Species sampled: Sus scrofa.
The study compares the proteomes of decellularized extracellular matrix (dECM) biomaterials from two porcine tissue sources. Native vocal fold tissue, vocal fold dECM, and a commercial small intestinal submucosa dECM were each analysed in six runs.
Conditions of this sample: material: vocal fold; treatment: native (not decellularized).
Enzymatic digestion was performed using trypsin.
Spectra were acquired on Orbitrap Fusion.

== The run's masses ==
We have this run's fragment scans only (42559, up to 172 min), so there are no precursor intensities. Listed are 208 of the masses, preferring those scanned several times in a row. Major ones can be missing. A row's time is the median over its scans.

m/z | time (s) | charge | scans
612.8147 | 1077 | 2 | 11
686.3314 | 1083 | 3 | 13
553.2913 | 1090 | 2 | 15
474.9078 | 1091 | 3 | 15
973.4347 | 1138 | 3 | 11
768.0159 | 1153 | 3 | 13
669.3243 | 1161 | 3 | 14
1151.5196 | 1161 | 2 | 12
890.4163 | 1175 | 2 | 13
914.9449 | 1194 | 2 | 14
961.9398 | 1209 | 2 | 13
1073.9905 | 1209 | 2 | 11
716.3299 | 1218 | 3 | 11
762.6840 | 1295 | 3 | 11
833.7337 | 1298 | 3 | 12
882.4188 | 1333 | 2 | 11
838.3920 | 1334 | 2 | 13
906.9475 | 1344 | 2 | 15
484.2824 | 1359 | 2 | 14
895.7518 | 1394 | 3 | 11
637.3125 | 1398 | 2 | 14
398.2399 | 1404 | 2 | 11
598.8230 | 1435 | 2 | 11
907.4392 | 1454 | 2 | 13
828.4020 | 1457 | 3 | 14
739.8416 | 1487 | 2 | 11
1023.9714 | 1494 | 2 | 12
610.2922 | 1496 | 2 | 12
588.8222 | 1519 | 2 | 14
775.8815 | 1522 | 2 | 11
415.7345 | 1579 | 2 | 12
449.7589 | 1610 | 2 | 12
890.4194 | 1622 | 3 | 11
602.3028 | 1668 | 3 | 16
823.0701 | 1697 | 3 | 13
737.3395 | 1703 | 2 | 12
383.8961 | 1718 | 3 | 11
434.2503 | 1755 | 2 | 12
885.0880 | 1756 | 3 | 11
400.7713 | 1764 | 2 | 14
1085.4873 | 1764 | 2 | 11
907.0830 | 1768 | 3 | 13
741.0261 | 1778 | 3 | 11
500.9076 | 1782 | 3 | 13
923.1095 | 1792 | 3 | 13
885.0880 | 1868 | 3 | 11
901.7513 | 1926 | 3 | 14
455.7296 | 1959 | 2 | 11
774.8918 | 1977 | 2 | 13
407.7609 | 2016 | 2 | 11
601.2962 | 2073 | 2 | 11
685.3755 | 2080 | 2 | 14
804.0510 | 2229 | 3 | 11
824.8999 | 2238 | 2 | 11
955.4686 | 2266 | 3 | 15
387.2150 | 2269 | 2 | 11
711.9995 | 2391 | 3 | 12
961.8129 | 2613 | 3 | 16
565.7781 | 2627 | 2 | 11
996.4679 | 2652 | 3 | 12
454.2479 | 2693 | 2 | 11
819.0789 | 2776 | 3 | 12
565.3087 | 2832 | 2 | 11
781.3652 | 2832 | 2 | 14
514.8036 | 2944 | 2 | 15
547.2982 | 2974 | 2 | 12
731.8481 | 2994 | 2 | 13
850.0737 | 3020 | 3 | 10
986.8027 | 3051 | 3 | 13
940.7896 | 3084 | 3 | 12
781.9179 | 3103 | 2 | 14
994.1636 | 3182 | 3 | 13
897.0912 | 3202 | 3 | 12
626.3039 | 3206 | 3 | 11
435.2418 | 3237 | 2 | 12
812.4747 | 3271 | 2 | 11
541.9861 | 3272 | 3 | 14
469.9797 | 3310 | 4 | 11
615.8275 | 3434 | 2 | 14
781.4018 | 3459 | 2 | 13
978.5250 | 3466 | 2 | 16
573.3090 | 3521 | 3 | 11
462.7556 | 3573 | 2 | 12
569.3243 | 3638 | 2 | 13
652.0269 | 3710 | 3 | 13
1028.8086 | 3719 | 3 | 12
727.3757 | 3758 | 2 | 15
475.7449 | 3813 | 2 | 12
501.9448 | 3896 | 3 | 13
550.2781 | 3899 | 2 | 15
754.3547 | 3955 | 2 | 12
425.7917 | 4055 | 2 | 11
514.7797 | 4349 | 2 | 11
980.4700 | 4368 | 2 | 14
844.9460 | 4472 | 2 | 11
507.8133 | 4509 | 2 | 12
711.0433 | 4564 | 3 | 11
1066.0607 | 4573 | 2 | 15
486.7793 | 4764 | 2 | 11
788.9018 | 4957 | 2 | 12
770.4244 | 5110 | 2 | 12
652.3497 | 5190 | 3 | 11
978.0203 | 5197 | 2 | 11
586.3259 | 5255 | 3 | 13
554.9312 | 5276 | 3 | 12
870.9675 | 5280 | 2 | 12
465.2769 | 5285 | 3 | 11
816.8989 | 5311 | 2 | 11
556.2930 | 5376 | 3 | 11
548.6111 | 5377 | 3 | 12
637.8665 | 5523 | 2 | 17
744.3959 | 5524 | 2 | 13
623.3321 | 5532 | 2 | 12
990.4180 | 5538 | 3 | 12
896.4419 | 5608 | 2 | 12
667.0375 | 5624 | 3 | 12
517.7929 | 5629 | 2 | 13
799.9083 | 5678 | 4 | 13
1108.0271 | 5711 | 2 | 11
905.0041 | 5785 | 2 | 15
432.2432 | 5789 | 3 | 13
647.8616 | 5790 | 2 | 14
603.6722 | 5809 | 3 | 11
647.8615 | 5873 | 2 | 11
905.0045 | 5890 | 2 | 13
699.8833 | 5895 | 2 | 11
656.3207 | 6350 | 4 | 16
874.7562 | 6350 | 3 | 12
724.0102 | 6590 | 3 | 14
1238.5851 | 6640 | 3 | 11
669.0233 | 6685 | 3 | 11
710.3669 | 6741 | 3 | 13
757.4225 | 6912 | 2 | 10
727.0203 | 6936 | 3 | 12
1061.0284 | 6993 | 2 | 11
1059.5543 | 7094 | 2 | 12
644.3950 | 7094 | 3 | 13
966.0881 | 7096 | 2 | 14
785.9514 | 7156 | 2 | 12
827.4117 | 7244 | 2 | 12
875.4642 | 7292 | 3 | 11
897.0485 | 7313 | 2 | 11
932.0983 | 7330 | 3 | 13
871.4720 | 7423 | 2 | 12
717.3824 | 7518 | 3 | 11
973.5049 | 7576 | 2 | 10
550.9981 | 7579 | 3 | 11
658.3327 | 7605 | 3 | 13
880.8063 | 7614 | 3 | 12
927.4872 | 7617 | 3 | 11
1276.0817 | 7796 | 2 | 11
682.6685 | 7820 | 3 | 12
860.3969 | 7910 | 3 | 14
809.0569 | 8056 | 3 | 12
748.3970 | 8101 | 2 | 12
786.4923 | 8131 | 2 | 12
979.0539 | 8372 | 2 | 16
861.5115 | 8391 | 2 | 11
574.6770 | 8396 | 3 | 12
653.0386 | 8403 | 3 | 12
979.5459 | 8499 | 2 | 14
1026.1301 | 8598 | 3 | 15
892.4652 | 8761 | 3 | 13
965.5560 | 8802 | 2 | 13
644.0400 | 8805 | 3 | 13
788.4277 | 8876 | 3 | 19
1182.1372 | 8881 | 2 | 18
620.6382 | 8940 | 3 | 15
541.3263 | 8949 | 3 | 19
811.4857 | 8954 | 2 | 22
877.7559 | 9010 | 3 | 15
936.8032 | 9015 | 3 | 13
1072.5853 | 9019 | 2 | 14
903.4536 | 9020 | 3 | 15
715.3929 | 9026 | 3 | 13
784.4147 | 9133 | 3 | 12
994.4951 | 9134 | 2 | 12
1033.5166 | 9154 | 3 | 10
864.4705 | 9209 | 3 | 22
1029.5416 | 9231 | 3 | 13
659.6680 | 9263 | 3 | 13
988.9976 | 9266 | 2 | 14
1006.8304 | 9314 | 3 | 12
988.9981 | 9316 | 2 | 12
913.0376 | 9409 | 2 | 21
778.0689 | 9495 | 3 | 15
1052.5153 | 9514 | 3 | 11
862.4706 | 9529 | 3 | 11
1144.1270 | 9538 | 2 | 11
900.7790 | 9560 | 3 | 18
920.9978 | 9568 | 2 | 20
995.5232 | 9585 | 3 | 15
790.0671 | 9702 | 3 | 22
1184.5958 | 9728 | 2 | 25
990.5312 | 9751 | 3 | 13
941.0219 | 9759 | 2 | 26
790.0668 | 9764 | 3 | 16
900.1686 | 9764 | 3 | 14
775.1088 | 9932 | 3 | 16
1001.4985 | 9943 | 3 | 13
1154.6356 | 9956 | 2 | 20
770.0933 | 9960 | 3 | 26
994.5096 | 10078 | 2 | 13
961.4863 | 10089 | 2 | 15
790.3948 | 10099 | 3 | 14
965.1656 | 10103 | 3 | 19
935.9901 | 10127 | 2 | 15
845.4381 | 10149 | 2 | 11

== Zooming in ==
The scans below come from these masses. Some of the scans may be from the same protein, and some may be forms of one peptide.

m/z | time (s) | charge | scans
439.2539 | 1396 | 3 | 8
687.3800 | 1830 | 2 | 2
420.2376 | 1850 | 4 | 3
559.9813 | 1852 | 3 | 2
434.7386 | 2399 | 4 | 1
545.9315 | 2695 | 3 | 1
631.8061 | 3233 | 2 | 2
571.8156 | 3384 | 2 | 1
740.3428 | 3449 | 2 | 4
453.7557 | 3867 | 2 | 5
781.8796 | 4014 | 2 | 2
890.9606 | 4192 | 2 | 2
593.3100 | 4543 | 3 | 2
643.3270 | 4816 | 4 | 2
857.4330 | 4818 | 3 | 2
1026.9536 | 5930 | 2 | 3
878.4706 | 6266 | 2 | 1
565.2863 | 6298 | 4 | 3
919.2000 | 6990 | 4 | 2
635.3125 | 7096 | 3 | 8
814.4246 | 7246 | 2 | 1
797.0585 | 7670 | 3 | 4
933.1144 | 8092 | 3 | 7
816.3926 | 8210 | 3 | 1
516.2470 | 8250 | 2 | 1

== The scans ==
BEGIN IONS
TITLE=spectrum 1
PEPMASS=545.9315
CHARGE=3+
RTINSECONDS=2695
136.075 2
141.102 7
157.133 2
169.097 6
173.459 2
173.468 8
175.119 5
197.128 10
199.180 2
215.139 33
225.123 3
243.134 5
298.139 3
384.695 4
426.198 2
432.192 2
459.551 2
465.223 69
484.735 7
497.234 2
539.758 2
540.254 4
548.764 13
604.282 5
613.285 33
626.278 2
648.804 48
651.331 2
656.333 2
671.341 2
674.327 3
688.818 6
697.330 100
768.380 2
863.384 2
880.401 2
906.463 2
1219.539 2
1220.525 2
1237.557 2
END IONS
Peaks accounted for:
m/z 175.119: y1
m/z 768.380: y5
m/z 384.695: y5²⁺
m/z 484.735: y7²⁺
m/z 548.764: y8²⁺
m/z 613.285: y9²⁺
m/z 648.804: y10²⁺
m/z 697.330: y11²⁺
m/z 465.223: y11³⁺
m/z 243.134: b2
m/z 880.401: y6-NH3
m/z 539.758: y8-H2O²⁺
m/z 604.282: y9-H2O²⁺
m/z 688.818: y11-NH3²⁺
m/z 225.123: b2-H2O
m/z 215.139: a2
m/z 540.254: p-NH3³⁺
m/z 141.102: internal PA-CO
m/z 169.097: internal PA
m/z 298.139: internal PAE
m/z 426.198: internal PAEQ
m/z 497.234: internal PAEQA
m/z 626.278: internal PAEQAE
m/z 136.075: imm(Y)
Peptide matches:
- ELPAEQAEYC[Carboxymethyl]IRR 99%
Protein: Alpha-actinin-3 (A0A4X1TK61)

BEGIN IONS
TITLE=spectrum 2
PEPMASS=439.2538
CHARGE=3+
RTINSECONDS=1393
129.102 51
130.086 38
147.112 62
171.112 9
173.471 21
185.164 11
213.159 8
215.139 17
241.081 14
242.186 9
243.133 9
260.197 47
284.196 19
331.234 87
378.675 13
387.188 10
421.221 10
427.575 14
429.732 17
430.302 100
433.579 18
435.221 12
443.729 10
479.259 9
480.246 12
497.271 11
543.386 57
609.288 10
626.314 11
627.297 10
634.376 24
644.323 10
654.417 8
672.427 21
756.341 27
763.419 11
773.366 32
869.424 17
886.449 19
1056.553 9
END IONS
Peaks accounted for:
m/z 147.112: y1
m/z 260.197: y2
m/z 331.234: y3
m/z 430.302: y4
m/z 543.386: y5
m/z 672.427: y6
m/z 129.102: b2²⁺
m/z 644.323: b5
m/z 773.366: b6
m/z 387.188: b6²⁺
m/z 886.449: b7
m/z 443.729: b7²⁺
m/z 1056.553: b9
m/z 130.086: y1-NH3
m/z 242.186: y2-H2O
m/z 654.417: y6-H2O
m/z 497.271: b4-H2O
m/z 626.314: b5-H2O
m/z 627.297: b5-NH3
m/z 756.341: b6-NH3
m/z 378.675: b6-NH3²⁺
m/z 869.424: b7-NH3
m/z 433.579: p-NH3³⁺
m/z 171.112: internal VA
m/z 185.164: internal LV-CO
m/z 213.159: internal LV
m/z 215.139: internal EL-CO
m/z 243.133: internal EL
m/z 284.196: internal LVA
Peptide matches:
- KKEEEELVALK 99%
Protein: Troponin T, fast skeletal muscle (TNNT3, Q75NG9) (or a close relative)

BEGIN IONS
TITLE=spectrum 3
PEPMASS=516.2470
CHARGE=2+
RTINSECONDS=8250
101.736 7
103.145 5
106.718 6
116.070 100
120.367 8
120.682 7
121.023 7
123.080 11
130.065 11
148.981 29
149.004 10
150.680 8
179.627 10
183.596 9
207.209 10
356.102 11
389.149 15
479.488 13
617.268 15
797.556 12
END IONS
Peaks accounted for:
m/z 116.070: y1
m/z 389.149: b3
m/z 617.268: b5
Peptide matches:
- C[Carboxymethyl]LNIDWIP 90%
Protein: Prolyl endopeptidase (PREP, P23687)

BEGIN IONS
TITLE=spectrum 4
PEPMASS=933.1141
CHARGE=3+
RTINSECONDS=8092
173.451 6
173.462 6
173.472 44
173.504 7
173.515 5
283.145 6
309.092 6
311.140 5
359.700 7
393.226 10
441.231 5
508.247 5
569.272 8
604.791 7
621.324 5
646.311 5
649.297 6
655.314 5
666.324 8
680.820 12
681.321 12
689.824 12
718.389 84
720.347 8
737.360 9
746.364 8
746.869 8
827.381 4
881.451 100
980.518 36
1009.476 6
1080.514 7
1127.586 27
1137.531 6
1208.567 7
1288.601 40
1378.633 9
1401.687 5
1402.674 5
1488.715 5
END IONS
Peaks accounted for:
m/z 393.226: y3
m/z 508.247: y4
m/z 718.389: y6
m/z 359.700: y6²⁺
m/z 881.451: y7
m/z 441.231: y7²⁺
m/z 980.518: y8
m/z 1127.586: y9
m/z 1288.601: y10
m/z 1401.687: y11
m/z 1488.715: y12
m/z 311.140: b2
m/z 666.324: b6
m/z 737.360: b7
m/z 1009.476: b11
m/z 1080.514: b12
m/z 1137.531: b13
m/z 1208.567: b14
m/z 649.297: b6-NH3
m/z 1378.633: b16-H2O
m/z 283.145: a2
m/z 309.092: internal C[Carboxymethyl]F
Peptide matches:
- YFAGNLASGGAAGATSLC[Carboxymethyl]FVYPLDFAR 99%
Protein: ADP/ATP translocase (SLC25A4, A0A4X1VRN7)

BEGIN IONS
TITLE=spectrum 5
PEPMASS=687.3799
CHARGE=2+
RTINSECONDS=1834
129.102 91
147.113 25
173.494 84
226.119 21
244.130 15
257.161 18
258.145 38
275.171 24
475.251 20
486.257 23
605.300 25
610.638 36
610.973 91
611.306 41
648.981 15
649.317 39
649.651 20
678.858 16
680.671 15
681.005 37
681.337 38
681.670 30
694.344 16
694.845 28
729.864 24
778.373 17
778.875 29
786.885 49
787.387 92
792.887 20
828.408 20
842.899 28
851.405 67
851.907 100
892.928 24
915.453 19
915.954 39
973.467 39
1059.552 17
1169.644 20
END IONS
Peaks accounted for:
m/z 147.113: y1
m/z 1059.552: y9
m/z 129.102: y1-H2O
m/z 678.858: p-NH3²⁺
Peptide matches:
- KK[Carboxymethyl]EEEELVALK 35%
- K[Carboxymethyl]KEEEELVALK 5%
These differ only in where the modification sits.
Protein: Troponin T, fast skeletal muscle (TNNT3, Q75NG9) (or a close relative), if the peptide is right

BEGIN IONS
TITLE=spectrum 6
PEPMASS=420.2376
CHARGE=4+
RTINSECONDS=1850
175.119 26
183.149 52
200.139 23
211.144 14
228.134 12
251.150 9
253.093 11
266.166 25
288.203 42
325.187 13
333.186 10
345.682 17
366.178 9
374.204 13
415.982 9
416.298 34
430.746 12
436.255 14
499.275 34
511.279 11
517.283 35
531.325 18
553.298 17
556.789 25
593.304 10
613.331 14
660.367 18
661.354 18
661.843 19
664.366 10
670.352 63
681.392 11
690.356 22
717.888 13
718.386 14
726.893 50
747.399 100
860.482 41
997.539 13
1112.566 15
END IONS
Peaks accounted for:
m/z 175.119: y1
m/z 288.203: y2
m/z 416.298: y3
m/z 531.325: y4
m/z 266.166: y4²⁺
m/z 660.367: y5
m/z 747.399: y6
m/z 374.204: y6²⁺
m/z 860.482: y7
m/z 430.746: y7²⁺
m/z 997.539: y8
m/z 499.275: y8²⁺
m/z 333.186: y8³⁺
m/z 1112.566: y9
m/z 556.789: y9²⁺
m/z 613.331: y10²⁺
m/z 670.352: y11²⁺
m/z 726.893: y12²⁺
m/z 517.283: y13³⁺
m/z 681.392: b6
m/z 200.139: y3-NH3²⁺
m/z 661.843: y11-NH3²⁺
m/z 717.888: y12-H2O²⁺
m/z 718.386: y12-NH3²⁺
m/z 436.255: b4-NH3
m/z 664.366: b6-NH3
m/z 415.982: p-NH3⁴⁺
m/z 183.149: internal PL-CO
m/z 211.144: internal PL
m/z 228.134: internal LN
m/z 251.150: internal HL
m/z 253.093: internal DH
m/z 325.187: internal PLN
m/z 366.178: internal IDH
m/z 553.298: internal PLNID
m/z 690.356: internal PLNIDH
Peptide matches:
- KPLNIDHLSEDKLR 99%
Protein: Troponin T, fast skeletal muscle (TNNT3, Q75NG9)

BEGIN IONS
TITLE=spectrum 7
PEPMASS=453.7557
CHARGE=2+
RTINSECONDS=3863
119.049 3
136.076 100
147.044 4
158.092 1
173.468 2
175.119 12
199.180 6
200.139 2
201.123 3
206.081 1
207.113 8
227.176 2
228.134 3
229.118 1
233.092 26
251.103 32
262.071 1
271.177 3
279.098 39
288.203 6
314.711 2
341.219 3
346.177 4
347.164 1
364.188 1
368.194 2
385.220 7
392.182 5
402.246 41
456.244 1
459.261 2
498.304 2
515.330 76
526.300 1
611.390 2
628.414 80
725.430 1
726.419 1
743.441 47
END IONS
Peaks accounted for:
m/z 175.119: y1
m/z 288.203: y2
m/z 402.246: y3
m/z 515.330: y4
m/z 628.414: y5
m/z 314.711: y5²⁺
m/z 743.441: y6
m/z 279.098: b2
m/z 392.182: b3
m/z 158.092: y1-NH3
m/z 271.177: y2-NH3
m/z 385.220: y3-NH3
m/z 498.304: y4-NH3
m/z 611.390: y5-NH3
m/z 725.430: y6-H2O
m/z 726.419: y6-NH3
m/z 251.103: a2
m/z 364.188: a3
m/z 199.180: internal II-CO
m/z 200.139: internal IN-CO
m/z 201.123: internal DI-CO
m/z 227.176: internal II
m/z 228.134: internal IN
m/z 229.118: internal DI
m/z 341.219: internal IIN
m/z 456.244: internal DIIN
m/z 136.076: imm(Y)
Peptide matches:
- YDIINLR 99%
Protein: Troponin T, fast skeletal muscle (TNNT3, Q75NG9)

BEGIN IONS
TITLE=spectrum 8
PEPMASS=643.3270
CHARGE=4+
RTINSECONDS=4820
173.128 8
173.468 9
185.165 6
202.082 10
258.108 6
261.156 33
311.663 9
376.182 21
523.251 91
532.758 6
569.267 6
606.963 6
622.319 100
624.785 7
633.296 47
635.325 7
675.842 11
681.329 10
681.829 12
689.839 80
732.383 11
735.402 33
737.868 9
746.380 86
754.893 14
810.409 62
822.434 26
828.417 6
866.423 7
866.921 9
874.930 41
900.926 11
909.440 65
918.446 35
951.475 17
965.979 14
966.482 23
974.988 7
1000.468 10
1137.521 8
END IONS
Peaks accounted for:
m/z 261.156: y2
m/z 376.182: y3
m/z 523.251: y4
m/z 622.319: y5
m/z 311.663: y5²⁺
m/z 735.402: y6
m/z 822.434: y7
m/z 951.475: y8
m/z 202.082: b2
m/z 828.417: b7
m/z 1000.468: b9
m/z 1137.521: b10
m/z 569.267: b10²⁺
m/z 633.296: b11²⁺
m/z 689.839: b12²⁺
m/z 746.380: b13²⁺
m/z 810.409: b14²⁺
m/z 874.930: b15²⁺
m/z 918.446: b16²⁺
m/z 974.988: b17²⁺
m/z 624.785: b11-NH3²⁺
m/z 681.329: b12-NH3²⁺
m/z 737.868: b13-NH3²⁺
m/z 866.423: b15-NH3²⁺
m/z 909.440: b16-H2O²⁺
m/z 965.979: b17-H2O²⁺
m/z 966.482: b17-NH3²⁺
m/z 258.108: internal QE
m/z 681.829: b12-NH3²⁺ M+1
m/z 866.921: b15-NH3²⁺ M+1
Peptide matches:
- SNIDRLEGDHQLLQESLVFDNK 99%
Protein: Alpha-actinin-3 (A0A4X1TK61)

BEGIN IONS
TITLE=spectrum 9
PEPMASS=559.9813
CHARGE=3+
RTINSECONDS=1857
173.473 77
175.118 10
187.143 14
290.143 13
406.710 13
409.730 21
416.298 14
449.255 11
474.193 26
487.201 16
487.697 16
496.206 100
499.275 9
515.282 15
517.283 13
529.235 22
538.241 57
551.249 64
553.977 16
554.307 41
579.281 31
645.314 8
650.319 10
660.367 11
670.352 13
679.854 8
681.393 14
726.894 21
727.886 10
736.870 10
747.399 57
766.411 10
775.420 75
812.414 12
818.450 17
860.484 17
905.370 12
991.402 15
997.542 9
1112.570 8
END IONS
Same neutral mass as scan 6, at another charge and at about the same time. Recurring here: that scan's y6, y7, y8, y8²⁺, y9, y11²⁺, y12²⁺ and y13³⁺.
Peaks accounted for:
m/z 175.118: y1
m/z 416.298: y3
m/z 660.367: y5
m/z 747.399: y6
m/z 860.484: y7
m/z 997.542: y8
m/z 499.275: y8²⁺
m/z 1112.570: y9
m/z 670.352: y11²⁺
m/z 726.894: y12²⁺
m/z 775.420: y13²⁺
m/z 517.283: y13³⁺
m/z 681.393: b6
m/z 818.450: b7
m/z 409.730: b7²⁺
m/z 766.411: y13-H2O²⁺
m/z 553.977: p-H2O³⁺
m/z 554.307: p-NH3³⁺
Peptide matches:
- KPLNIDHLSEDKLR 99%
Protein: Troponin T, fast skeletal muscle (TNNT3, Q75NG9)

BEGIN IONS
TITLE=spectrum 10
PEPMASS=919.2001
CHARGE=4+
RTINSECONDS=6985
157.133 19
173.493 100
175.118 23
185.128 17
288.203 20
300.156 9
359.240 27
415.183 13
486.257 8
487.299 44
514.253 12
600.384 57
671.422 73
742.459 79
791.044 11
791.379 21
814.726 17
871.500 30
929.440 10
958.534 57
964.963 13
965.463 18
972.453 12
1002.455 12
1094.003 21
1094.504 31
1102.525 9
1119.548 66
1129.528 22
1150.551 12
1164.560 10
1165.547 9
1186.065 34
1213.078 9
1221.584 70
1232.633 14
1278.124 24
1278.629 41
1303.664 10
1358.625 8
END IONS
Peaks accounted for:
m/z 175.118: y1
m/z 288.203: y2
m/z 359.240: y3
m/z 487.299: y4
m/z 600.384: y5
m/z 671.422: y6
m/z 742.459: y7
m/z 871.500: y8
m/z 958.534: y9
m/z 1119.548: y10
m/z 1232.633: y11
m/z 1303.664: y12
m/z 185.128: b2
m/z 300.156: b3
m/z 415.183: b4
m/z 514.253: b5
m/z 972.453: b18²⁺
m/z 1094.003: b21²⁺
m/z 1150.551: b22²⁺
m/z 1186.065: b23²⁺
m/z 791.044: b23³⁺
m/z 1221.584: b24²⁺
m/z 814.726: b24³⁺
m/z 1278.124: b25²⁺
m/z 1358.625: b26²⁺
m/z 1129.528: b33³⁺
m/z 1102.525: y10-NH3
m/z 1213.078: b24-NH3²⁺
m/z 157.133: a2
m/z 486.257: a5
m/z 791.379: b23³⁺ M+1
m/z 1094.504: b21²⁺ M+1
m/z 1278.629: b25²⁺ M+1
Peptide matches:
- LADDVDLEQVANETHGHVGADLAALC[Carboxymethyl]SEAALQAIR 99%
Protein: Transitional endoplasmic reticulum ATPase (VCP, P03974)

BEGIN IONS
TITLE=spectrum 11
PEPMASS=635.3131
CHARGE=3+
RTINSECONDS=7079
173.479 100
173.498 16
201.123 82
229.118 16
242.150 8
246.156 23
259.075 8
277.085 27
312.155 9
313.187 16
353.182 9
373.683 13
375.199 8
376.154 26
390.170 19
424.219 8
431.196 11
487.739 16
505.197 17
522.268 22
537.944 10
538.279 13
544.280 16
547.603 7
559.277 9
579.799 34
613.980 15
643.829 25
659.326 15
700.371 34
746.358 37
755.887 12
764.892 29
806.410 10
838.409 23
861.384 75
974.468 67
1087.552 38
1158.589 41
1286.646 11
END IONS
Peaks accounted for:
m/z 246.156: y2
m/z 375.199: y3
m/z 522.268: y4
m/z 659.326: y5
m/z 746.358: y6
m/z 373.683: y6²⁺
m/z 861.384: y7
m/z 431.196: y7²⁺
m/z 974.468: y8
m/z 487.739: y8²⁺
m/z 1087.552: y9
m/z 544.280: y9²⁺
m/z 579.799: y10²⁺
m/z 1286.646: y11
m/z 643.829: y11²⁺
m/z 700.371: y12²⁺
m/z 764.892: y13²⁺
m/z 838.409: y14²⁺
m/z 559.277: y14³⁺
m/z 229.118: b2
m/z 376.154: b3
m/z 505.197: b4
m/z 755.887: y13-H2O²⁺
m/z 806.410: y14-CH4SO²⁺
m/z 312.155: b3-CH4SO
m/z 201.123: a2
m/z 613.980: p-CH4SO³⁺
m/z 242.150: internal LQ
m/z 259.075: internal M[Oxidation]E-H2O
m/z 277.085: internal M[Oxidation]E
m/z 313.187: internal LQA
m/z 390.170: internal LM[Oxidation]E
Peptide matches:
- DLM[Oxidation]ELQALIDSHFEAR 99%
Protein: Troponin T, fast skeletal muscle (TNNT3, Q75NG9)

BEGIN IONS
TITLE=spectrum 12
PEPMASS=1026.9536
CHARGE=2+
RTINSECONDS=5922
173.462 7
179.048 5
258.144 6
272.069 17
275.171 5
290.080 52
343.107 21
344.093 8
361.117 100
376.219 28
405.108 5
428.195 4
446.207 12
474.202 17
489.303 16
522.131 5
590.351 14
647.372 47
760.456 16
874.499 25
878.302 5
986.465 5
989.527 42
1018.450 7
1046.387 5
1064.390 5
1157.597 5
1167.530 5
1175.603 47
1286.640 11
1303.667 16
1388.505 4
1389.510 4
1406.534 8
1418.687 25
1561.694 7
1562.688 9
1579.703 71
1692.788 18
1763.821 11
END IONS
Peaks accounted for:
m/z 275.171: y2
m/z 376.219: y3
m/z 489.303: y4
m/z 590.351: y5
m/z 647.372: y6
m/z 760.456: y7
m/z 874.499: y8
m/z 989.527: y9
m/z 1175.603: y10
m/z 1303.667: y11
m/z 1418.687: y12
m/z 1579.703: y13
m/z 1692.788: y14
m/z 1763.821: y15
m/z 290.080: b2
m/z 361.117: b3
m/z 474.202: b4
m/z 878.302: b7
m/z 1064.390: b8
m/z 1406.534: b11
m/z 258.144: y2-NH3
m/z 1157.597: y10-H2O
m/z 1286.640: y11-NH3
m/z 1561.694: y13-H2O
m/z 1562.688: y13-NH3
m/z 272.069: b2-H2O
m/z 343.107: b3-H2O
m/z 344.093: b3-NH3
m/z 1389.510: b11-NH3
m/z 446.207: a4
m/z 405.108: internal C[Carboxymethyl]DQ
Peptide matches:
- C[Carboxymethyl]QAIC[Carboxymethyl]DQWDNLGTLTQK 99%
Protein: Alpha-actinin-3 (A0A4X1TK61)

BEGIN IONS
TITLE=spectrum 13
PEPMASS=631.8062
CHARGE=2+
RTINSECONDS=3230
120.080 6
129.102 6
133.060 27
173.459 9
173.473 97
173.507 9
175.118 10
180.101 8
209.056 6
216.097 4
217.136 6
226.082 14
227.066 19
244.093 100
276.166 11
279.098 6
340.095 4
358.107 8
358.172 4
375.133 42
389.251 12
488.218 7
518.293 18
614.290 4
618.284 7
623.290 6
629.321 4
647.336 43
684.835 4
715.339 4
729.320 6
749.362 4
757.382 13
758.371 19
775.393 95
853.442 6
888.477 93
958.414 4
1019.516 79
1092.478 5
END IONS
Peaks accounted for:
m/z 175.118: y1
m/z 276.166: y2
m/z 389.251: y3
m/z 518.293: y4
m/z 647.336: y5
m/z 775.393: y6
m/z 888.477: y7
m/z 1019.516: y8
m/z 244.093: b2
m/z 375.133: b3
m/z 488.218: b4
m/z 629.321: y5-H2O
m/z 757.382: y6-H2O
m/z 758.371: y6-NH3
m/z 226.082: b2-H2O
m/z 227.066: b2-NH3
m/z 358.107: b3-NH3
m/z 216.097: a2
m/z 623.290: p-NH3²⁺
Peptide matches:
- DQMLQEELTR 99%
Protein: Alpha-actinin-3 (A0A4X1TK61)

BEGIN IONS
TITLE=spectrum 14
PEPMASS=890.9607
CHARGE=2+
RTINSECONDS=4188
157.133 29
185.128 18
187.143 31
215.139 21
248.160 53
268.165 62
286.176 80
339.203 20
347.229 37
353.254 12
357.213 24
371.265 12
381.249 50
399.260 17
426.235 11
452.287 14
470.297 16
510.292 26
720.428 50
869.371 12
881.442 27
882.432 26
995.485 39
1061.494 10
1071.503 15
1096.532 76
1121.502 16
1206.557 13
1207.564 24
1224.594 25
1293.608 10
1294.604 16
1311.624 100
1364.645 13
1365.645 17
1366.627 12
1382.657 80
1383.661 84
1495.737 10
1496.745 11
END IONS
Peaks accounted for:
m/z 248.160: y2
m/z 347.229: y3
m/z 510.292: y4
m/z 720.428: y6
m/z 881.442: y7
m/z 995.485: y8
m/z 1096.532: y9
m/z 1224.594: y10
m/z 1311.624: y11
m/z 1382.657: y12
m/z 1495.737: y13
m/z 185.128: b2
m/z 286.176: b3
m/z 399.260: b4
m/z 470.297: b5
m/z 1061.494: b10
m/z 1207.564: y10-NH3
m/z 1293.608: y11-H2O
m/z 1294.604: y11-NH3
m/z 1364.645: y12-H2O
m/z 1365.645: y12-NH3
m/z 268.165: b3-H2O
m/z 381.249: b4-H2O
m/z 452.287: b5-H2O
m/z 157.133: a2
m/z 371.265: a4
m/z 187.143: internal IT-CO
m/z 215.139: internal IT
m/z 1383.661: y12 M+1
m/z 1496.745: y13 M+1
Peptide matches:
- AITIASQTNC[Carboxymethyl]PLYVTK 99%
Protein: Dihydropyrimidinase-related protein 3 (A0A480J4N5)

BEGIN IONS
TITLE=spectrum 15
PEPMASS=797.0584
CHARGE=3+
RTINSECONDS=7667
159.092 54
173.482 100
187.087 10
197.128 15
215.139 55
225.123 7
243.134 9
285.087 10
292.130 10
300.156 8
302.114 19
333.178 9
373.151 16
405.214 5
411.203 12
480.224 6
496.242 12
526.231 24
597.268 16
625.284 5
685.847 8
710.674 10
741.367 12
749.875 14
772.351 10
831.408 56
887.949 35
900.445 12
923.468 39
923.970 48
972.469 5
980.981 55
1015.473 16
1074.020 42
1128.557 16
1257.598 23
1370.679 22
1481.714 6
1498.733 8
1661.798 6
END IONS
Peaks accounted for:
m/z 333.178: y3
m/z 496.242: y4
m/z 625.284: y5
m/z 772.351: y6
m/z 900.445: y7
m/z 1015.473: y8
m/z 1128.557: y9
m/z 1257.598: y10
m/z 1370.679: y11
m/z 685.847: y11²⁺
m/z 1498.733: y12
m/z 749.875: y12²⁺
m/z 1661.798: y13
m/z 831.408: y13²⁺
m/z 887.949: y14²⁺
m/z 923.468: y15²⁺
m/z 980.981: y16²⁺
m/z 1074.020: y17²⁺
m/z 243.134: b2
m/z 1481.714: y12-NH3
m/z 741.367: y12-NH3²⁺
m/z 972.469: y16-NH3²⁺
m/z 225.123: b2-H2O
m/z 411.203: b3-H2O
m/z 526.231: b4-H2O
m/z 597.268: b5-H2O
m/z 215.139: a2
m/z 292.130: internal YQ
m/z 300.156: internal DAL
m/z 302.114: internal WD
m/z 373.151: internal WDA
m/z 405.214: internal LYQ
m/z 159.092: imm(W)
m/z 923.970: y15²⁺ M+1
Peptide matches:
- ELWDALYQLEIDKFEYGEK 99%
Protein: Troponin T, fast skeletal muscle (TNNT3, Q75NG9)

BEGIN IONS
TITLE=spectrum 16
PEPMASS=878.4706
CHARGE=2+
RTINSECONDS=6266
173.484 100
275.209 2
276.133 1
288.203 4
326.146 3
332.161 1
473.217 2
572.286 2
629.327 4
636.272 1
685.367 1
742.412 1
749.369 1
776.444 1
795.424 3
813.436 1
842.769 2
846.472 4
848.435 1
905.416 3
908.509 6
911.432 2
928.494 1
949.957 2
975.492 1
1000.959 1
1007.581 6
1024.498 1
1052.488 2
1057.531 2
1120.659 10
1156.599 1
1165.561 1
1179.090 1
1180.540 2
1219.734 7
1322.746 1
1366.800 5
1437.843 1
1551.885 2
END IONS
Peaks accounted for:
m/z 275.209: y2
m/z 795.424: y6
m/z 908.509: y7
m/z 1007.581: y8
m/z 1120.659: y9
m/z 1219.734: y10
m/z 1366.800: y11
m/z 1437.843: y12
m/z 1551.885: y14
m/z 776.444: y14²⁺
m/z 636.272: b7
m/z 749.369: b8
m/z 848.435: b9
m/z 326.146: b5-CH4SO
m/z 473.217: b6-CH4SO
m/z 572.286: b7-CH4SO
m/z 685.367: b8-CH4SO
m/z 846.472: p-CH4SO²⁺
m/z 276.133: internal GAF
Peptide matches:
- GM[Oxidation]GGAFVLVLYDELKK 50%
- GM[Oxidation]GGAFVLVLYDEIKK 50%
The I/L forms fit the peaks equally well.
Protein: ADP/ATP translocase (SLC25A4, A0A4X1VRN7)

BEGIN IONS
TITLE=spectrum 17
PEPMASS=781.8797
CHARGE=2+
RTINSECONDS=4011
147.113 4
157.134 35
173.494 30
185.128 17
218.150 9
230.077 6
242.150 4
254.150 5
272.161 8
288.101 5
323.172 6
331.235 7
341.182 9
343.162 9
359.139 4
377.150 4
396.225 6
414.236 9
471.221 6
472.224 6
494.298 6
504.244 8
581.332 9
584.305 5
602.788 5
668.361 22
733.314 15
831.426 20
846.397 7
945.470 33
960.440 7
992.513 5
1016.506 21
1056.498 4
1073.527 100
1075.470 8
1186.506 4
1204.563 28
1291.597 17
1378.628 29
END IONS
Peaks accounted for:
m/z 147.113: y1
m/z 218.150: y2
m/z 331.235: y3
m/z 494.298: y4
m/z 581.332: y5
m/z 668.361: y6
m/z 831.426: y7
m/z 945.470: y8
m/z 1016.506: y9
m/z 1073.527: y10
m/z 1204.563: y11
m/z 602.788: y11²⁺
m/z 1291.597: y12
m/z 1378.628: y13
m/z 185.128: b2
m/z 272.161: b3
m/z 1056.498: y10-NH3
m/z 254.150: b3-H2O
m/z 341.182: b4-H2O
m/z 472.224: b5-H2O
m/z 157.134: a2
Peptide matches:
- ALSSMGANYSSYLAK 99%
Protein: Troponin T, fast skeletal muscle (TNNT3, Q75NG9)

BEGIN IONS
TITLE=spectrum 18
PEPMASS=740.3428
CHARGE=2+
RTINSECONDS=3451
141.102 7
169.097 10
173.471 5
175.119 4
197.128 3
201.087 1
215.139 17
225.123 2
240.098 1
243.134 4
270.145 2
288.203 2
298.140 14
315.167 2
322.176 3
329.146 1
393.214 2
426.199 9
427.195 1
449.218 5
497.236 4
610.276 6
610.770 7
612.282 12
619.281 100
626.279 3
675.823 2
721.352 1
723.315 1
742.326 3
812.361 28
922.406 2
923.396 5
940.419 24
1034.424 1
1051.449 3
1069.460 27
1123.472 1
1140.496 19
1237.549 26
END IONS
Relative to scan 1, this peptide measures about 156.10 Da lighter. Shared peaks include scan 1's b2 and y1. Moved by the same mass, divided by the ion's charge: scan 1's y5 to 612.282 (y4 here), y11²⁺ to 619.281 (y10²⁺ here).
Peaks accounted for:
m/z 175.119: y1
m/z 288.203: y2
m/z 449.218: y3
m/z 612.282: y4
m/z 812.361: y6
m/z 940.419: y7
m/z 1069.460: y8
m/z 1140.496: y9
m/z 1237.549: y10
m/z 619.281: y10²⁺
m/z 675.823: y11²⁺
m/z 243.134: b2
m/z 723.315: y5-H2O
m/z 922.406: y7-H2O
m/z 923.396: y7-NH3
m/z 1051.449: y8-H2O
m/z 1123.472: y9-NH3
m/z 610.276: y10-H2O²⁺
m/z 610.770: y10-NH3²⁺
m/z 225.123: b2-H2O
m/z 322.176: b3-H2O
m/z 393.214: b4-H2O
m/z 721.352: b7-H2O
m/z 215.139: a2
m/z 141.102: internal PA-CO
m/z 169.097: internal PA
m/z 201.087: internal AE
m/z 298.140: internal PAE
m/z 329.146: internal AEQ
m/z 426.199: internal PAEQ
m/z 497.236: internal PAEQA
m/z 626.279: internal PAEQAE
Peptide matches:
- ELPAEQAEYC[Carboxymethyl]IR 99%
Protein: Alpha-actinin-3 (A0A4X1TK61)

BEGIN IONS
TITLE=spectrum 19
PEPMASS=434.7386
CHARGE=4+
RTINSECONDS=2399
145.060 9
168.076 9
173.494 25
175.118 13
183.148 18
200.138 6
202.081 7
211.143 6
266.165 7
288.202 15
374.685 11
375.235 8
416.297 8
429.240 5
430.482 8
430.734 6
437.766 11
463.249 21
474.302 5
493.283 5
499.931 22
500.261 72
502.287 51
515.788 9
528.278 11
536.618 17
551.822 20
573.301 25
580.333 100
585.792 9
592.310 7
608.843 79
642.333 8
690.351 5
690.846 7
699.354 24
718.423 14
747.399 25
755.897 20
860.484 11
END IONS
Peaks accounted for: nothing assigned
Peptide matches: no confident match

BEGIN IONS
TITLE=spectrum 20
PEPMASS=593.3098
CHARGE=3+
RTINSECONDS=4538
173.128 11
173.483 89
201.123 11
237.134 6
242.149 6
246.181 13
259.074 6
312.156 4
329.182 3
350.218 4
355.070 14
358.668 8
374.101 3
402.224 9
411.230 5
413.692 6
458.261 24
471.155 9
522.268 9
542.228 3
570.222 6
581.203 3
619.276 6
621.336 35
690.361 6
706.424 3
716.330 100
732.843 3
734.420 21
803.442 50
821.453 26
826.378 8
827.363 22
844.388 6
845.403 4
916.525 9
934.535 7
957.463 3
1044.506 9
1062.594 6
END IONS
Peaks accounted for:
m/z 246.181: y2
m/z 458.261: y4
m/z 619.276: y5
m/z 716.330: y6
m/z 358.668: y6²⁺
m/z 844.388: y7
m/z 957.463: y8
m/z 1044.506: y9
m/z 237.134: b2
m/z 350.218: b3
m/z 522.268: b5
m/z 621.336: b6
m/z 734.420: b7
m/z 821.453: b8
m/z 411.230: b8²⁺
m/z 934.535: b9
m/z 1062.594: b10
m/z 826.378: y7-H2O
m/z 827.363: y7-NH3
m/z 413.692: y7-H2O²⁺
m/z 803.442: b8-H2O
m/z 402.224: b8-H2O²⁺
m/z 916.525: b9-H2O
m/z 706.424: a7
m/z 173.128: internal IS-CO
m/z 201.123: internal IS
m/z 242.149: internal IQ
m/z 259.074: internal PC[Carboxymethyl]
m/z 312.156: internal PDV
m/z 329.182: internal SIQ
m/z 374.101: internal C[Carboxymethyl]PD
m/z 471.155: internal PC[Carboxymethyl]PD
m/z 570.222: internal PC[Carboxymethyl]PDV
Peptide matches:
- VHLGDVISIQPC[Carboxymethyl]PDVK 99%
Protein: Transitional endoplasmic reticulum ATPase (VCP, P03974)

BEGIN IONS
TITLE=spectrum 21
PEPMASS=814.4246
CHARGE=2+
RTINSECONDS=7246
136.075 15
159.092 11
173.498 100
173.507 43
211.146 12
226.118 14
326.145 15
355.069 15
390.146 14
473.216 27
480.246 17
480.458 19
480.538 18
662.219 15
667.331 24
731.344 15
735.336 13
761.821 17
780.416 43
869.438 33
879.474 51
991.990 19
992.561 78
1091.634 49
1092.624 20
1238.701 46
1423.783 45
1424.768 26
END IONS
Peaks accounted for:
m/z 667.331: y5
m/z 780.416: y6
m/z 879.474: y7
m/z 992.561: y8
m/z 1091.634: y9
m/z 1238.701: y10
m/z 1423.783: y13
m/z 390.146: b5
m/z 326.145: b5-CH4SO
m/z 473.216: b6-CH4SO
m/z 731.344: b8-H2O
m/z 136.075: imm(Y)
Peptide matches:
- GM[Oxidation]GGAFVLVLYDELK 50%
- GM[Oxidation]GGAFVLVLYDEIK 50%
The I/L forms fit the peaks equally well.
Protein: ADP/ATP translocase (SLC25A4, A0A4X1VRN7)

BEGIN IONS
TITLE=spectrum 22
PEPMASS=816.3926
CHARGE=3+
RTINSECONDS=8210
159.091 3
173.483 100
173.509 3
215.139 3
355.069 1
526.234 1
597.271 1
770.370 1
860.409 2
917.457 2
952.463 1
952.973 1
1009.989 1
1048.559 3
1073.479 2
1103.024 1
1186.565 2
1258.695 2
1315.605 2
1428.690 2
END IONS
Peaks accounted for:
m/z 1073.479: y8
m/z 1186.565: y9
m/z 1315.605: y10
m/z 1428.690: y11
m/z 860.409: y13²⁺
m/z 952.463: y15²⁺
m/z 1009.989: y16²⁺
m/z 1103.024: y17²⁺
m/z 770.370: y12-NH3²⁺
m/z 526.234: b4-H2O
m/z 597.271: b5-H2O
m/z 215.139: a2
m/z 159.091: imm(W)
m/z 952.973: y15²⁺ M+1
Peptide matches:
- ELWDALYQLEIDK[Carboxymethyl]FEYGEK 30%
Protein: Troponin T, fast skeletal muscle (TNNT3, Q75NG9), if the peptide is right

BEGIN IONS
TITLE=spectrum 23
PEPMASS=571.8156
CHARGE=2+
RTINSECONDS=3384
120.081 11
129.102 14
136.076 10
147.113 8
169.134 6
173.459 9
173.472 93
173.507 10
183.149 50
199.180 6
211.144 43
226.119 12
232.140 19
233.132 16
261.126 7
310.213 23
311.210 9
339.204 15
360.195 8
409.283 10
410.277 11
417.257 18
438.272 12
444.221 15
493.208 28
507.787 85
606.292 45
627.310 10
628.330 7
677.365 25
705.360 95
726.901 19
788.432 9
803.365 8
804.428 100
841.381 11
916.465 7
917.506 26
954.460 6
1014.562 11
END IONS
Peaks accounted for:
m/z 147.113: y1
m/z 493.208: y4
m/z 606.292: y5
m/z 705.360: y6
m/z 804.428: y7
m/z 917.506: y8
m/z 1014.562: y9
m/z 507.787: y9²⁺
m/z 226.119: b3
m/z 339.204: b4
m/z 438.272: b5
m/z 129.102: y1-H2O
m/z 311.210: a4
m/z 410.277: a5
m/z 183.149: internal PL-CO
m/z 211.144: internal PL
m/z 310.213: internal PLV
m/z 409.283: internal PLVV
Peptide matches:
- GAPLVVIC[Carboxymethyl]QGK 99%
Protein: Dihydropyrimidinase-related protein 3 (A0A480J4N5)

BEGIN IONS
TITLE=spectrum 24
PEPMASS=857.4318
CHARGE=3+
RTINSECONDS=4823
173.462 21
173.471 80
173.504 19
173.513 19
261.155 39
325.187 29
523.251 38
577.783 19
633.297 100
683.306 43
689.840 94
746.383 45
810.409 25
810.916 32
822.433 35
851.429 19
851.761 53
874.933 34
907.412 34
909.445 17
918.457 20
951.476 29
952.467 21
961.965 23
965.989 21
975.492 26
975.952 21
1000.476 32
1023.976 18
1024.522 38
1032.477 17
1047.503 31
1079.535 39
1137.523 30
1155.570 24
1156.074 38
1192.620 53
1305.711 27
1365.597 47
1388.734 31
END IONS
The same neutral mass as scan 8, in a different charge state and at about the same time. Recurring here: that scan's b13²⁺, b14²⁺, b15²⁺, b16²⁺, y2, y4, y7 and y8.
Peaks accounted for:
m/z 261.155: y2
m/z 523.251: y4
m/z 822.433: y7
m/z 951.476: y8
m/z 1079.535: y9
m/z 1192.620: y10
m/z 1305.711: y11
m/z 1000.476: b9
m/z 1137.523: b10
m/z 633.297: b11²⁺
m/z 689.840: b12²⁺
m/z 746.383: b13²⁺
m/z 810.409: b14²⁺
m/z 874.933: b15²⁺
m/z 918.457: b16²⁺
m/z 1024.522: b18²⁺
m/z 1155.570: b20²⁺
m/z 909.445: b16-H2O²⁺
m/z 965.989: b17-H2O²⁺
m/z 851.429: p-H2O³⁺
m/z 851.761: p-NH3³⁺
m/z 810.916: b14²⁺ M+1
m/z 1156.074: b20²⁺ M+1
Peptide matches:
- SNIDRLEGDHQLLQESLVFDNK 90%
Protein: Alpha-actinin-3 (A0A4X1TK61)

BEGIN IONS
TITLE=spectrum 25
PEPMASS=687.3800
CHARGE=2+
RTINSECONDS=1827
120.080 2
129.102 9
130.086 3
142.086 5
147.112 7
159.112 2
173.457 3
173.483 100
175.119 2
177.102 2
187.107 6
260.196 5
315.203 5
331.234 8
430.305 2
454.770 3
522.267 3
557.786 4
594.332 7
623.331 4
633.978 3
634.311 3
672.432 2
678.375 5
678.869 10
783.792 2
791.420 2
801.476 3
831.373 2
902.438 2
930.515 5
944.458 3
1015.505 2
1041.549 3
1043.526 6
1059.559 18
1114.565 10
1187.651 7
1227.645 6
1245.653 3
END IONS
Relative to scan 2, this peptide measures about 58.01 Da heavier. Recurring here: scan 2's y1, y2, y3, y4 and y6. Moved by the same mass: that scan's b6 to 831.373, b7 to 944.458, b9 to 1114.565.
Peaks accounted for:
m/z 147.112: y1
m/z 260.196: y2
m/z 331.234: y3
m/z 430.305: y4
m/z 672.432: y6
m/z 801.476: y7
m/z 930.515: y8
m/z 1059.559: y9
m/z 1187.651: y10
m/z 594.332: y10²⁺
m/z 315.203: b2
m/z 831.373: b6
m/z 944.458: b7
m/z 1043.526: b8
m/z 522.267: b8²⁺
m/z 1114.565: b9
m/z 557.786: b9²⁺
m/z 1227.645: b10
m/z 129.102: y1-H2O
m/z 130.086: y1-NH3
m/z 1041.549: y9-H2O
m/z 159.112: a1
m/z 678.375: p-H2O²⁺
m/z 678.869: p-NH3²⁺
Peptide matches:
- K[Carboxymethyl]KEEEELVALK 70%
Protein: Troponin T, fast skeletal muscle (TNNT3, Q75NG9) (or a close relative), if the peptide is right

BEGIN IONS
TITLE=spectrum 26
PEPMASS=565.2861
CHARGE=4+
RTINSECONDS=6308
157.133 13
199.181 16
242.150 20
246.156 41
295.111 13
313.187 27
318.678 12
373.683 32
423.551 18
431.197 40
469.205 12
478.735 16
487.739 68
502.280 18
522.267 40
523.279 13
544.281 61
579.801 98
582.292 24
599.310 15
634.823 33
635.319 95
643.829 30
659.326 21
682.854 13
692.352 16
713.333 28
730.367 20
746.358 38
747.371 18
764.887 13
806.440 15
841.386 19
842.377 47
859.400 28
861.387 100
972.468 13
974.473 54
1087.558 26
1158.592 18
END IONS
Against scan 11, the neutral mass is about 354.20 Da heavier. The peaks in common include scan 11's y7²⁺, y8, y8²⁺, y9, y9²⁺, y10²⁺, y11²⁺ and y13²⁺. Shifted by that mass: scan 11's b4 to 859.400 (b7 here).
Peaks accounted for:
m/z 246.156: y2
m/z 522.267: y4
m/z 659.326: y5
m/z 746.358: y6
m/z 373.683: y6²⁺
m/z 861.387: y7
m/z 431.197: y7²⁺
m/z 974.473: y8
m/z 487.739: y8²⁺
m/z 1087.558: y9
m/z 544.281: y9²⁺
m/z 1158.592: y10
m/z 579.801: y10²⁺
m/z 643.829: y11²⁺
m/z 764.887: y13²⁺
m/z 599.310: b5
m/z 859.400: b7
m/z 478.735: y8-H2O²⁺
m/z 634.823: y11-H2O²⁺
m/z 635.319: y11-NH3²⁺
m/z 469.205: b4-NH3
m/z 582.292: b5-NH3
m/z 713.333: b6-NH3
m/z 841.386: b7-H2O
m/z 842.377: b7-NH3
m/z 242.150: internal LQ
m/z 313.187: internal LQA
Peptide matches:
- QNKDLMELQALIDSHFEAR 99%
Protein: Troponin T, fast skeletal muscle (TNNT3, Q75NG9)

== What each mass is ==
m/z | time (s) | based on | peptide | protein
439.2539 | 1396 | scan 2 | KKEEEELVALK | TNNT3 (or a close relative)
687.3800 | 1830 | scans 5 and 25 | K[Carboxymethyl]KEEEELVALK (uncertain) | TNNT3 (or a close relative), if the peptide is right
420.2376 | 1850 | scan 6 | KPLNIDHLSEDKLR | TNNT3
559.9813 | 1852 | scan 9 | KPLNIDHLSEDKLR | TNNT3
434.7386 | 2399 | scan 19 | no label | -
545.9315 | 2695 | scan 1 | ELPAEQAEYC[Carboxymethyl]IRR | Alpha-actinin-3 (A0A4X1TK61)
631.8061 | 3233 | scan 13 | DQMLQEELTR | Alpha-actinin-3 (A0A4X1TK61)
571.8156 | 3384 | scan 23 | GAPLVVIC[Carboxymethyl]QGK | Dihydropyrimidinase-related protein 3 (A0A480J4N5)
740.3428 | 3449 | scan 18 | ELPAEQAEYC[Carboxymethyl]IR | Alpha-actinin-3 (A0A4X1TK61)
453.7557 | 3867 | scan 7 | YDIINLR | TNNT3
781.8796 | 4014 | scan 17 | ALSSMGANYSSYLAK | TNNT3
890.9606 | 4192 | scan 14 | AITIASQTNC[Carboxymethyl]PLYVTK | Dihydropyrimidinase-related protein 3 (A0A480J4N5)
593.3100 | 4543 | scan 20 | VHLGDVISIQPC[Carboxymethyl]PDVK | VCP
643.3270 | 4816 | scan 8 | SNIDRLEGDHQLLQESLVFDNK | Alpha-actinin-3 (A0A4X1TK61)
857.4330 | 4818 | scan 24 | SNIDRLEGDHQLLQESLVFDNK | Alpha-actinin-3 (A0A4X1TK61)
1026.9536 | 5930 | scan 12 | C[Carboxymethyl]QAIC[Carboxymethyl]DQWDNLGTLTQK | Alpha-actinin-3 (A0A4X1TK61)
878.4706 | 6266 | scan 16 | GM[Oxidation]GGAFVLVLYDELKK (I or L uncertain) | SLC25A4
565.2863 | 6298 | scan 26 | QNKDLMELQALIDSHFEAR | TNNT3
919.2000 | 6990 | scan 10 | LADDVDLEQVANETHGHVGADLAALC[Carboxymethyl]SEAALQAIR | VCP
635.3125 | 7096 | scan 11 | DLM[Oxidation]ELQALIDSHFEAR | TNNT3
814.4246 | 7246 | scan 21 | GM[Oxidation]GGAFVLVLYDELK (I or L uncertain) | SLC25A4
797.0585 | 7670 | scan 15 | ELWDALYQLEIDKFEYGEK | TNNT3
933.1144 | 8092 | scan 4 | YFAGNLASGGAAGATSLC[Carboxymethyl]FVYPLDFAR | SLC25A4
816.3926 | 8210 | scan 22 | ELWDALYQLEIDK[Carboxymethyl]FEYGEK (only a guess) | TNNT3, if the peptide is right
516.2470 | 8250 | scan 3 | C[Carboxymethyl]LNIDWIP | PREP

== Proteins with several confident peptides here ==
- Scans 1, 8, 12, 13, 18 and 24: 5 peptides of Alpha-actinin-3 (A0A4X1TK61). These scans cover residues 491-507, 630-639, 698-719 and 861-873 of its 902 residues.
- Scans 2, 6, 7, 9, 11, 15, 17 and 26: 7 peptides of Troponin T, fast skeletal muscle (TNNT3, Q75NG9). These scans cover residues 77-106, 159-173, 197-210, 215-233 and 239-245 of its 271 residues. 1 of the peptides could also come from a close relative. Scans 5, 22 and 25 may belong here too.
- Scans 4, 16 and 21: 3 peptides of ADP/ATP translocase (SLC25A4, A0A4X1VRN7). These scans cover residues 112-138 and 281-296 of its 298 residues.
- Scans 10 and 20: 2 peptides of Transitional endoplasmic reticulum ATPase (VCP, P03974). These scans cover residues 94-109 and 390-424 of its 806 residues.
- Scans 14 and 23: 2 peptides of Dihydropyrimidinase-related protein 3 (A0A480J4N5). These scans cover residues 353-368 and 555-565 of its 684 residues.